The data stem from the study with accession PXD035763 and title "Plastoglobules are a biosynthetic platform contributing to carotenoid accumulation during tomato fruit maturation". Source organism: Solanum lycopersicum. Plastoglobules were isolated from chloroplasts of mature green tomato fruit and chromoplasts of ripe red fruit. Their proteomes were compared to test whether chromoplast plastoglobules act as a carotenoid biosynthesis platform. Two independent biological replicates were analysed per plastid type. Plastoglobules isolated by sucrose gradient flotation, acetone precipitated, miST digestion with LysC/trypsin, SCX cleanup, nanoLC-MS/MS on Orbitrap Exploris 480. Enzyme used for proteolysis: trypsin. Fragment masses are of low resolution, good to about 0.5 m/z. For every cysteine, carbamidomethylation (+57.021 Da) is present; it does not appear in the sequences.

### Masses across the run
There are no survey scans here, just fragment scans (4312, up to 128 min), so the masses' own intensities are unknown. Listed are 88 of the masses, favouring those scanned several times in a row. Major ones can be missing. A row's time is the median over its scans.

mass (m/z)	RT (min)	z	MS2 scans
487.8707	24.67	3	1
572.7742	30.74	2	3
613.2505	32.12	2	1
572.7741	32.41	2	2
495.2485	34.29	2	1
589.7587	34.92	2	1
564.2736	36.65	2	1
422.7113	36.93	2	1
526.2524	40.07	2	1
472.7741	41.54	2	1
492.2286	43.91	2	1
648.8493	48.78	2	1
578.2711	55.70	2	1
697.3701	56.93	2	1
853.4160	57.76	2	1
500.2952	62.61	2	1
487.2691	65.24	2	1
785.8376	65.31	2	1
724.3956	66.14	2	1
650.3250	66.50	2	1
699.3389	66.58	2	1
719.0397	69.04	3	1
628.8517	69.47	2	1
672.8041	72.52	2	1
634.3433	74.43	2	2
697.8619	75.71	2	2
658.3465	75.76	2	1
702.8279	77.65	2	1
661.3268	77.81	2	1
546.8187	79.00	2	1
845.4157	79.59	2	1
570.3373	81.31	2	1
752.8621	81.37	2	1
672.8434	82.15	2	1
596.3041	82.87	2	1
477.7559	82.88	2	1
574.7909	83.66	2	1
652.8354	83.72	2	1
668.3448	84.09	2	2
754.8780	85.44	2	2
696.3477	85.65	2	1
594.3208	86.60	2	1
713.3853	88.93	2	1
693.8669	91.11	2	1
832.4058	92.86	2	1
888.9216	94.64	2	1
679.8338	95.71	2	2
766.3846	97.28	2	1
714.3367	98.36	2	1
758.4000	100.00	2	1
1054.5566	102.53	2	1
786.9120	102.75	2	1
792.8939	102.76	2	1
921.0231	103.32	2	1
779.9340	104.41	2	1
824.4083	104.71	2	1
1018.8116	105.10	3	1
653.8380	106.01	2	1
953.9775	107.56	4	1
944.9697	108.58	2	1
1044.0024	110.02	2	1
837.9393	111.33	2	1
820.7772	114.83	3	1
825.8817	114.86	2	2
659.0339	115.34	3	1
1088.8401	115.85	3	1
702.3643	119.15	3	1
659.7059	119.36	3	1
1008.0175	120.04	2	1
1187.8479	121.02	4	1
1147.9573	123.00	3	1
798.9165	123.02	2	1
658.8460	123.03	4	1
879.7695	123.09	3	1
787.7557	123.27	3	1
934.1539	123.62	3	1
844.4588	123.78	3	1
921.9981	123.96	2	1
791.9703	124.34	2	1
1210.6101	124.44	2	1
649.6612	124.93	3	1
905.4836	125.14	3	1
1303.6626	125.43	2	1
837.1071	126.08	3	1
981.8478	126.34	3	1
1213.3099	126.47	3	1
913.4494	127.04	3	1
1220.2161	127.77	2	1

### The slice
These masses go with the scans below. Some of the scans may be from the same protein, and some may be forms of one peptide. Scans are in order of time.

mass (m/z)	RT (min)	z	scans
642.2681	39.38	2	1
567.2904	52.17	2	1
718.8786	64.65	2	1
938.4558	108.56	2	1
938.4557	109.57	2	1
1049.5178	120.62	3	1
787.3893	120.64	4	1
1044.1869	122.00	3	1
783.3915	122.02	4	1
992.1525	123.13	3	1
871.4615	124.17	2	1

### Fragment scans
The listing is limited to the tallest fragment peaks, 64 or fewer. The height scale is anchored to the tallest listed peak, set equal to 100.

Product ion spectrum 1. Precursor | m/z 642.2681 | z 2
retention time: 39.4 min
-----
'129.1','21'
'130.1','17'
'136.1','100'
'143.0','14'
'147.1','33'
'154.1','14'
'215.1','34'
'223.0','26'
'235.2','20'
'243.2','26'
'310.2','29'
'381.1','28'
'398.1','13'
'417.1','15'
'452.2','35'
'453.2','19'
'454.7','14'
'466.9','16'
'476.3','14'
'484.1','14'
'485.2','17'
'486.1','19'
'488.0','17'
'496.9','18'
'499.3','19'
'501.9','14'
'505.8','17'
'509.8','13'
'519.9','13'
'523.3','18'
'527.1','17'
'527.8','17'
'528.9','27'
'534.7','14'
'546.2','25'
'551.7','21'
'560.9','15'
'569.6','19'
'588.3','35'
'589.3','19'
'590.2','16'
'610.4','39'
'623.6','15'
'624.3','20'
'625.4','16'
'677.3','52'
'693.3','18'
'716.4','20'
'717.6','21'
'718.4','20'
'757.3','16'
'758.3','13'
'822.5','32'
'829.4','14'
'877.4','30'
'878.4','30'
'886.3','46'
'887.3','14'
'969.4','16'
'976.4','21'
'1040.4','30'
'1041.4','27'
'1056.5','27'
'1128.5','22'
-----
Annotation:
| m/z | ion |
|---|---|
| 147.1 | y1 |
| 310.2 | y2 |
| 452.2 | y4 |
| 523.3 | y5 |
| 610.4 | y6 |
| 757.3 | y7 |
| 886.3 | y8 |
| 560.9 | y10^2 |
| 398.1 | b3 |
| 527.1 | b4 |
| 129.1 | y1-18 |
| 223.0 | a2 |
| 381.1 | y3 or b3-17 |
| 887.3 | y8 isotope |
First choice: YSM(+15.99)EM(+15.99)SAAAYK (prob. 99%)

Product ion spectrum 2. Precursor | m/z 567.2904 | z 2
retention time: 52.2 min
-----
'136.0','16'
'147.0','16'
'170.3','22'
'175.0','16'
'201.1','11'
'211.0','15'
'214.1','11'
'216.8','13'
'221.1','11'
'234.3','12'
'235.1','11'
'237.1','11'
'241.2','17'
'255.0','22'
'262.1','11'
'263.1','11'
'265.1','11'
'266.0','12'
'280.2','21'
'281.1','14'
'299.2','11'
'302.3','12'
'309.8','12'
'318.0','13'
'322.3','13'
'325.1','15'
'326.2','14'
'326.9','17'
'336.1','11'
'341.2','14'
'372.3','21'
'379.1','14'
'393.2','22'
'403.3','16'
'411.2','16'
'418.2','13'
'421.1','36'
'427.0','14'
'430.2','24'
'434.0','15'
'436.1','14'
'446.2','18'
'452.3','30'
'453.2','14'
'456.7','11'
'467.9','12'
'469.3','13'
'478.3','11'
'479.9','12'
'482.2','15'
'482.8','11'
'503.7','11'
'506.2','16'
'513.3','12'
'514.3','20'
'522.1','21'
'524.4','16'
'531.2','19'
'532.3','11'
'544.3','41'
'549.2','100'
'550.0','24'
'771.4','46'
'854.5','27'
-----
Annotation:
| m/z | ion |
|---|---|
| 175.0 | y1 |
| 430.2 | y4 |
| 544.3 | y5 |
| 771.4 | y7 |
| 341.2 | y3-18 |
First choice: NTM(+15.99)NINALAR (prob. 90%)

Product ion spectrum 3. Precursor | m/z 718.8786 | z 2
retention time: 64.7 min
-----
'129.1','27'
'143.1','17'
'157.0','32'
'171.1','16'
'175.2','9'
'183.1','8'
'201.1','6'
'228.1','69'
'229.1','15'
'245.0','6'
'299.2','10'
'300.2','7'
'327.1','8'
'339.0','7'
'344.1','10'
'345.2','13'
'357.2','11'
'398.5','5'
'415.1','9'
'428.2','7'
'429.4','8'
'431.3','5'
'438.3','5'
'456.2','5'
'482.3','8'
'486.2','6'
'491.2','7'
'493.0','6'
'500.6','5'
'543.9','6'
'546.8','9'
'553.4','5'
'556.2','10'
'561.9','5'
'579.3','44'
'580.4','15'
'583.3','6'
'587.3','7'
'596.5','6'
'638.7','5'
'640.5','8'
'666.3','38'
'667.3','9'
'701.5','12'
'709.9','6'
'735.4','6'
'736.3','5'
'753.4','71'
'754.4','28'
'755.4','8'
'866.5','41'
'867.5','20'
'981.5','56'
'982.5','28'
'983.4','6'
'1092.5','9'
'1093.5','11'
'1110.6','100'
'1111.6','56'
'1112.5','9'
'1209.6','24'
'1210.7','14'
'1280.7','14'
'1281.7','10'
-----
Annotation:
| m/z | ion |
|---|---|
| 175.2 | y1 |
| 345.2 | y3 |
| 482.3 | y4 |
| 579.3 | y5 |
| 666.3 | y6 |
| 753.4 | y7 |
| 866.5 | y8 |
| 981.5 | y9 |
| 491.2 | y9^2 |
| 1110.6 | y10 |
| 1209.6 | y11 |
| 1280.7 | y12 |
| 157.0 | b2 |
| 228.1 | b3 |
| 327.1 | b4 |
| 456.2 | b5 |
| 1092.5 | b11 |
| 735.4 | y7-18 |
| 1093.5 | y10-17 |
| 596.5 | y11-18^2 |
| 438.3 | b5-18 |
| 553.4 | b6-18 |
| 129.1 | a2 |
| 299.2 | a4 |
| 428.2 | a5 |
| 546.8 | b11^2 or y10-18^2 |
| 709.9 | precursor-18^2 |
| 580.4 | y5 isotope |
| 667.3 | y6 isotope |
| 754.4 | y7 isotope |
| 867.5 | y8 isotope |
| 982.5 | y9 isotope |
| 1111.6 | y10 isotope |
| 1210.7 | y11 isotope |
| 1281.7 | y12 isotope |
First choice: GVAVEDLSSPHGIR (prob. 99%)

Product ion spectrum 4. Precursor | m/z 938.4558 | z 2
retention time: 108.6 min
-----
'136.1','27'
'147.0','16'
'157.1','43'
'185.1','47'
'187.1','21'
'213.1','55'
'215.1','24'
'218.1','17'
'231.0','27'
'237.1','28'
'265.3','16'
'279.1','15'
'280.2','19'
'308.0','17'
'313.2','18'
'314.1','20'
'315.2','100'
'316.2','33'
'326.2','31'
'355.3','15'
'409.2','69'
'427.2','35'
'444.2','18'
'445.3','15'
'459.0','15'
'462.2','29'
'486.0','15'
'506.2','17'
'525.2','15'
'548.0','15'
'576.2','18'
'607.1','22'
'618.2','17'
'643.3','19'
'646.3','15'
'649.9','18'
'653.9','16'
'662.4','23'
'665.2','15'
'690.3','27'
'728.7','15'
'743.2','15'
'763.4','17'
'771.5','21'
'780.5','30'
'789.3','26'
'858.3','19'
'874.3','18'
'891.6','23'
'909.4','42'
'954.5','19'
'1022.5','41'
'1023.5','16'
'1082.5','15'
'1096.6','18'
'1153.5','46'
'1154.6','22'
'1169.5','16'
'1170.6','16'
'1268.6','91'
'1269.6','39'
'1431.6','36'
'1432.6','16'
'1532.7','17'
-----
Annotation:
| m/z | ion |
|---|---|
| 147.0 | y1 |
| 218.1 | y2 |
| 315.2 | y3 |
| 462.2 | y4 |
| 662.4 | y6 |
| 763.4 | y7 |
| 1096.6 | y10 |
| 1153.5 | y11 |
| 1268.6 | y12 |
| 1431.6 | y13 |
| 1532.7 | y14 |
| 231.0 | b2 |
| 780.5 | b7 |
| 444.2 | y4-18 |
| 1022.5 | y9-17 |
| 213.1 | b2-18 |
| 326.2 | b3-18 |
| 427.2 | b4-18 |
| 136.1 | immonium Y |
| 1023.5 | y9-17 isotope |
| 1154.6 | y11 isotope |
| 1269.6 | y12 isotope |
| 1432.6 | y13 isotope |
First choice: ETLTYDGGFETSLFPAK (prob. 99%)

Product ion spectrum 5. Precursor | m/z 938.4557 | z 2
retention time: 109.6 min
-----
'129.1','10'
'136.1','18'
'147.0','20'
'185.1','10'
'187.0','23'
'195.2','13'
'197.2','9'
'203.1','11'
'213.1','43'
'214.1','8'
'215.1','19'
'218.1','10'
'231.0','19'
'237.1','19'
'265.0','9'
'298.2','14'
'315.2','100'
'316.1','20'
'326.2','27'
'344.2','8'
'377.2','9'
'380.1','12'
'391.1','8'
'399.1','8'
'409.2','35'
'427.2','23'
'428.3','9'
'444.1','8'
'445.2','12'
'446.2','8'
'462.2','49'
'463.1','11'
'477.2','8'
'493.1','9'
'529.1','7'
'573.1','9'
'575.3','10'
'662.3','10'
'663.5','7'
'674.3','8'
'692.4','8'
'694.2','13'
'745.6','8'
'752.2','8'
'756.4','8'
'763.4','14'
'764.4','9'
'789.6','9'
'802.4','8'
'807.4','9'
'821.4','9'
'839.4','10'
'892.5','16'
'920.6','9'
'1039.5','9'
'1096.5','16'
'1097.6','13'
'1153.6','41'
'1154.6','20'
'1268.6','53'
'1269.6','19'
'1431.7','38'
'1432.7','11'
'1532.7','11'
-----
The same precursor as scan 4. Recurring here: that scan's y4, y6, y7, y10, y11, y12, y13 and y14.
Annotation:
| m/z | ion |
|---|---|
| 147.0 | y1 |
| 218.1 | y2 |
| 315.2 | y3 |
| 462.2 | y4 |
| 575.3 | y5 |
| 662.3 | y6 |
| 763.4 | y7 |
| 892.5 | y8 |
| 1039.5 | y9 |
| 1096.5 | y10 |
| 1153.6 | y11 |
| 1268.6 | y12 |
| 1431.7 | y13 |
| 1532.7 | y14 |
| 231.0 | b2 |
| 344.2 | b3 |
| 445.2 | b4 |
| 129.1 | y1-18 |
| 298.2 | y3-17 |
| 444.1 | y4-18 |
| 745.6 | y7-18 |
| 213.1 | b2-18 |
| 326.2 | b3-18 |
| 427.2 | b4-18 |
| 203.1 | a2 |
| 752.2 | a7 |
| 136.1 | immonium Y |
| 428.3 | b4-18 isotope |
| 463.1 | y4 isotope |
| 1097.6 | y10 isotope |
| 1154.6 | y11 isotope |
| 1269.6 | y12 isotope |
| 1432.7 | y13 isotope |
First choice: ETLTYDGGFETSLFPAK (prob. 99%)

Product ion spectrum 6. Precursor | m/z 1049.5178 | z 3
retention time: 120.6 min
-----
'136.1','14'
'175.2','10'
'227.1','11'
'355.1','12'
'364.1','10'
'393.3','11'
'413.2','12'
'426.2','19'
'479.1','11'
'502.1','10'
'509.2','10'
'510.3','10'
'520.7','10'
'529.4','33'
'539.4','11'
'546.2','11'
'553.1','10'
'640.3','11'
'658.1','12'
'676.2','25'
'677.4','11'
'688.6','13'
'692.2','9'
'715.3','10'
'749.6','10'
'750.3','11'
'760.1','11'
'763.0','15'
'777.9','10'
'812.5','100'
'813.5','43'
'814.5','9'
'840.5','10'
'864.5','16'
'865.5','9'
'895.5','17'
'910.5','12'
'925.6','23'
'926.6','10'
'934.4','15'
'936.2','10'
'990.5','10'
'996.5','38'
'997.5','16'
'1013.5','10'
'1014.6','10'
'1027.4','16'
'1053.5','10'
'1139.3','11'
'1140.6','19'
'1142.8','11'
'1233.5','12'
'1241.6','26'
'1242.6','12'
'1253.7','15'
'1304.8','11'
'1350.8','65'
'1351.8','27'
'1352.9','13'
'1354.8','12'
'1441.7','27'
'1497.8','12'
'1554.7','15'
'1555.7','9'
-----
Annotation:
| m/z | ion |
|---|---|
| 175.2 | y1 |
| 529.4 | y4 |
| 715.3 | y6 |
| 812.5 | y7 |
| 925.6 | y8 |
| 996.5 | y9 |
| 1253.7 | y11 |
| 1350.8 | y12 |
| 1497.8 | y13 |
| 749.6 | y13^2 |
| 1013.5 | y17^2 |
| 777.9 | y20^3 |
| 658.1 | b5 |
| 509.2 | b4-18 |
| 676.2 | y17^3 or y12^2 |
| 136.1 | immonium Y |
| 813.5 | y7 isotope |
| 926.6 | y8 isotope |
| 997.5 | y9 isotope |
| 1351.8 | y12 isotope |
First choice: YSM(+15.99)EMSAAAYKDWVFPEQALPADLLKR (prob. 50%) / YSMEM(+15.99)SAAAYKDWVFPEQALPADLLKR (prob. 40%)
The doubt is over which residue is modified.

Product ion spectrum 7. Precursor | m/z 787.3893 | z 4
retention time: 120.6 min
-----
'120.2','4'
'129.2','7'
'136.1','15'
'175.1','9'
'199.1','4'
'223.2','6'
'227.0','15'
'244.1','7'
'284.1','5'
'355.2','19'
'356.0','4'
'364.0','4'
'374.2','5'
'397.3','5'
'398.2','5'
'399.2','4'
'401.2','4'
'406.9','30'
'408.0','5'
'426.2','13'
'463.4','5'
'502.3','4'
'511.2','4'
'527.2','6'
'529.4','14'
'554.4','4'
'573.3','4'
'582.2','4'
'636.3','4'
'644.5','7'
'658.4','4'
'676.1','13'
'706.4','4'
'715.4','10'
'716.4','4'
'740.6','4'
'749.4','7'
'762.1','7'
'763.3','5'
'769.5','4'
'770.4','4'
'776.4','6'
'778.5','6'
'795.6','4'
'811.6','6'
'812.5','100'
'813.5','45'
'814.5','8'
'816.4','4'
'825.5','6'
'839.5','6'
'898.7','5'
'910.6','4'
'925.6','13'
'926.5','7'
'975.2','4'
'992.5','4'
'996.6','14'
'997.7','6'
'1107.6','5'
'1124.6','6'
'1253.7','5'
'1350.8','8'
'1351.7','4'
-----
Annotation:
| m/z | ion |
|---|---|
| 175.1 | y1 |
| 529.4 | y4 |
| 644.5 | y5 |
| 715.4 | y6 |
| 812.5 | y7 |
| 406.9 | y7^2 |
| 925.6 | y8 |
| 463.4 | y8^2 |
| 996.6 | y9 |
| 1124.6 | y10 |
| 1253.7 | y11 |
| 1350.8 | y12 |
| 749.4 | y13^2 |
| 527.2 | b4 |
| 825.5 | b14^2 |
| 1107.6 | y10-17 |
| 223.2 | a2 |
| 676.1 | y12^2 or y17^3 |
| 120.2 | immonium F |
| 136.1 | immonium Y |
| 716.4 | y6 isotope |
| 813.5 | y7 isotope |
| 926.5 | y8 isotope |
| 997.7 | y9 isotope |
| 1351.7 | y12 isotope |
First choice: YSM(+15.99)EMSAAAYKDWVFPEQALPADLLKR (prob. 65%) / YSMEM(+15.99)SAAAYKDWVFPEQALPADLLKR (prob. 30%)
The doubt is over which residue is modified.

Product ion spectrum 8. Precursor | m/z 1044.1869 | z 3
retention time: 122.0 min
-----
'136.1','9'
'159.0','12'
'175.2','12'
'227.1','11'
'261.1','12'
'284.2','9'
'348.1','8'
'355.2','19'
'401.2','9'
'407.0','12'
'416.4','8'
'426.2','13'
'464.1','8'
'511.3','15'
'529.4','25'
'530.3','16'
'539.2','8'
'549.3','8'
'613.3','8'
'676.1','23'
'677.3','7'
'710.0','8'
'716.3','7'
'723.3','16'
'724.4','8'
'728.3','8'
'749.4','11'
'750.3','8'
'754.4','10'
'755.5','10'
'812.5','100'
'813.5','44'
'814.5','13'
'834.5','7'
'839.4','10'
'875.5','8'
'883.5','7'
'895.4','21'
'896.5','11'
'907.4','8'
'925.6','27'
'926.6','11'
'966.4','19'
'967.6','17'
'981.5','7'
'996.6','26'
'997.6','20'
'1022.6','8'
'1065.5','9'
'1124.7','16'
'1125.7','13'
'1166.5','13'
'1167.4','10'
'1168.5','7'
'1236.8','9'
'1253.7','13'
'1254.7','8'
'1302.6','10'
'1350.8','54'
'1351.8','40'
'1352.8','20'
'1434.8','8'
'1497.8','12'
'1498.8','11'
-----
Annotation:
| m/z | ion |
|---|---|
| 175.2 | y1 |
| 416.4 | y3 |
| 529.4 | y4 |
| 812.5 | y7 |
| 407.0 | y7^2 |
| 925.6 | y8 |
| 996.6 | y9 |
| 1124.7 | y10 |
| 1253.7 | y11 |
| 1350.8 | y12 |
| 1497.8 | y13 |
| 749.4 | y13^2 |
| 754.4 | y19^3 |
| 1166.5 | y20^2 |
| 907.4 | y8-18 |
| 511.3 | b4 or y4-18 |
| 676.1 | y12^2 or y17^3 |
| 136.1 | immonium Y |
| 159.0 | immonium W |
| 813.5 | y7 isotope |
| 926.6 | y8 isotope |
| 997.6 | y9 isotope |
| 1125.7 | y10 isotope |
| 1254.7 | y11 isotope |
| 1351.8 | y12 isotope |
| 1498.8 | y13 isotope |
First choice: YSMEMSAAAYKDWVFPEQALPADLLKR (prob. 90%)

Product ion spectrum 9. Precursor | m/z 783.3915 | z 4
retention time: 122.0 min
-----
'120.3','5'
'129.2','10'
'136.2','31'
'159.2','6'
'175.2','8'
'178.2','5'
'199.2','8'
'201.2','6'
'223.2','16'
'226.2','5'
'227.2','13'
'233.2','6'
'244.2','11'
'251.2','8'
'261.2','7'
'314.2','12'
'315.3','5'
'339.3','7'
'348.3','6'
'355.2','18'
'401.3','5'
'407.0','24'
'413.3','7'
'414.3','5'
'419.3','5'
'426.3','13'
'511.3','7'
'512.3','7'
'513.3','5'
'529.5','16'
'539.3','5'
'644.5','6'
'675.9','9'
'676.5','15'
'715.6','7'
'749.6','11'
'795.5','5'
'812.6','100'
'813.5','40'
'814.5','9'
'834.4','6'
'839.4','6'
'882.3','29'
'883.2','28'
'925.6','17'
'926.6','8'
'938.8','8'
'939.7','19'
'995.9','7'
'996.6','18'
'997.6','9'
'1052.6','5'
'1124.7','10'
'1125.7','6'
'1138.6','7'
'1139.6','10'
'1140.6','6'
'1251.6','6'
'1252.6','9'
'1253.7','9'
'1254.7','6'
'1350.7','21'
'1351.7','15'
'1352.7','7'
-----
Same neutral mass as scan 8, at another charge and at about the same time. Recurring here: scan 8's y7, y7^2, y8, y9, y10, y11, y12 and y13^2.
Annotation:
| m/z | ion |
|---|---|
| 175.2 | y1 |
| 529.5 | y4 |
| 644.5 | y5 |
| 715.6 | y6 |
| 812.6 | y7 |
| 407.0 | y7^2 |
| 925.6 | y8 |
| 996.6 | y9 |
| 1124.7 | y10 |
| 1253.7 | y11 |
| 1350.7 | y12 |
| 675.9 | y12^2 |
| 749.6 | y13^2 |
| 251.2 | b2 |
| 939.7 | b16^2 |
| 512.3 | y4-17 |
| 795.5 | y7-17 |
| 136.2 | immonium Y |
| 159.2 | immonium W |
| 813.5 | y7 isotope |
| 926.6 | y8 isotope |
| 997.6 | y9 isotope |
| 1125.7 | y10 isotope |
| 1254.7 | y11 isotope |
| 1351.7 | y12 isotope |
First choice: YSMEMSAAAYKDWVFPEQALPADLLKR (prob. 99%)

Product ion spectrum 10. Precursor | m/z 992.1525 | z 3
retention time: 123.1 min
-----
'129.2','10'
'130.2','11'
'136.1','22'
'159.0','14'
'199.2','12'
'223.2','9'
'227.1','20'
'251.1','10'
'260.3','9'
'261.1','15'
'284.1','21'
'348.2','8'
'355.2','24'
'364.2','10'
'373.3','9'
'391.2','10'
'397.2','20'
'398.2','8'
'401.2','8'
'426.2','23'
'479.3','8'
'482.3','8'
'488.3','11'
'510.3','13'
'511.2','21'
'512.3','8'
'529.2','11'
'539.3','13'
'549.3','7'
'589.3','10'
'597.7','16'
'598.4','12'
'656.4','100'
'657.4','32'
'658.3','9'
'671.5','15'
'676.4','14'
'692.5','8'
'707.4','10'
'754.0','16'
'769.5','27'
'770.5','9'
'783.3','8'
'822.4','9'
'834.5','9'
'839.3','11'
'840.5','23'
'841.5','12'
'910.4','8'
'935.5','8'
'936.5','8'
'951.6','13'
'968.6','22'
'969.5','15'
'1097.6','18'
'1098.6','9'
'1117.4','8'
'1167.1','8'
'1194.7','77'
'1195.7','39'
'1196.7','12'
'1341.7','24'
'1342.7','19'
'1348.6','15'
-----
Against scan 9, this peptide measures about 156.10 Da lighter. Recurring here: that scan's b2. Moved by the same mass: scan 9's y4 to 373.3 (y3 here), y5 to 488.3 (y4 here), y7 to 656.4 (y6 here), y8 to 769.5 (y7 here), y9 to 840.5 (y8 here).
Annotation:
| m/z | ion |
|---|---|
| 260.3 | y2 |
| 373.3 | y3 |
| 488.3 | y4 |
| 656.4 | y6 |
| 769.5 | y7 |
| 840.5 | y8 |
| 968.6 | y9 |
| 1097.6 | y10 |
| 549.3 | y10^2 |
| 1194.7 | y11 |
| 1341.7 | y12 |
| 671.5 | y12^2 |
| 935.5 | y16^2 |
| 1167.1 | y21^2 |
| 251.1 | b2 |
| 511.2 | b4 |
| 1348.6 | b12 |
| 129.2 | y1-18 |
| 951.6 | y9-17 |
| 364.2 | b3-18 |
| 783.3 | b7-17 |
| 223.2 | a2 |
| 822.4 | y22^3 or y8-18 |
| 136.1 | immonium Y |
| 159.0 | immonium W |
| 512.3 | b4 isotope |
| 657.4 | y6 isotope |
| 770.5 | y7 isotope |
| 841.5 | y8 isotope |
| 969.5 | y9 isotope |
| 1098.6 | y10 isotope |
| 1195.7 | y11 isotope |
| 1342.7 | y12 isotope |
First choice: YSMEMSAAAYKDWVFPEQALPADLLK (prob. 99%)

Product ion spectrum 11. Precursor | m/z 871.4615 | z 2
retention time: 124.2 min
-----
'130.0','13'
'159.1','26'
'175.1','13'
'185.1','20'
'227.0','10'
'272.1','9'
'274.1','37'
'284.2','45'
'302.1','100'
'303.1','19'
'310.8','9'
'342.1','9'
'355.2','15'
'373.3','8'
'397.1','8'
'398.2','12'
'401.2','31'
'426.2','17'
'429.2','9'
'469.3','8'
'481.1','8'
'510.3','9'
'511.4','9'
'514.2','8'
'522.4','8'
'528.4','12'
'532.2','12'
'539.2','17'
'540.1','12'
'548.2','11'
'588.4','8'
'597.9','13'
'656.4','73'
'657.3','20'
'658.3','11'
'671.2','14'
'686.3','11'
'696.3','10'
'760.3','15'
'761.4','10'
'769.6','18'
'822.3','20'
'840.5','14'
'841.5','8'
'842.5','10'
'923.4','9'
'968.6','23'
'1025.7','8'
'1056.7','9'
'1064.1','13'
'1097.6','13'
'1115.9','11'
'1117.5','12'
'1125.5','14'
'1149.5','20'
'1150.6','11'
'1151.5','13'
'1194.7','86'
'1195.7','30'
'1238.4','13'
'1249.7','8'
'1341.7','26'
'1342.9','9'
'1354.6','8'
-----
Against scan 10, the neutral mass is about 1232.53 Da lighter. Shared peaks include that scan's y3, y6, y7, y8, y9, y10, y11 and y12.
Annotation:
| m/z | ion |
|---|---|
| 373.3 | y3 |
| 656.4 | y6 |
| 769.6 | y7 |
| 840.5 | y8 |
| 968.6 | y9 |
| 1097.6 | y10 |
| 1194.7 | y11 |
| 597.9 | y11^2 |
| 1341.7 | y12 |
| 302.1 | b2 |
| 401.2 | b3 |
| 548.2 | b4 |
| 355.2 | y3-18 |
| 284.2 | b2-18 |
| 274.1 | a2 |
| 159.1 | immonium W |
| 657.3 | y6 isotope |
| 841.5 | y8 isotope |
| 1195.7 | y11 isotope |
First choice: DWVFPEQALPADLLK (prob. 85%) / DWVFPEQALPADLIK (prob. 10%)
I/L variants: identical fragment masses.

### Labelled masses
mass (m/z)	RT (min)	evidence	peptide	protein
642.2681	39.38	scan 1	YSM(+15.99)EM(+15.99)SAAAYK	LOX1.2
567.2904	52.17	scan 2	NTM(+15.99)NINALAR	LOX1.2
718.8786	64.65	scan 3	GVAVEDLSSPHGIR	LOX1.2
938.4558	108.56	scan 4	ETLTYDGGFETSLFPAK	LOX1.2
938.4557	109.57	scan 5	ETLTYDGGFETSLFPAK	LOX1.2
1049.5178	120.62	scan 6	YSM(+15.99)EMSAAAYKDWVFPEQALPADLLKR (site uncertain)	LOX1.2
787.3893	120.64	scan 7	YSM(+15.99)EMSAAAYKDWVFPEQALPADLLKR (site uncertain)	LOX1.2
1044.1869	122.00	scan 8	YSMEMSAAAYKDWVFPEQALPADLLKR	LOX1.2
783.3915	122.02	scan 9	YSMEMSAAAYKDWVFPEQALPADLLKR	LOX1.2
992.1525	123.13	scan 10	YSMEMSAAAYKDWVFPEQALPADLLK	LOX1.2
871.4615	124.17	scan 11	DWVFPEQALPADLLK	LOX1.2

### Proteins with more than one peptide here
- Scans 1, 2, 3, 4, 5, 6, 7, 8, 9, 10 and 11: 7 peptides of Linoleate 9S-lipoxygenase B (LOX1.2, P38416). These scans cover residues 556-623 of its 859 residues.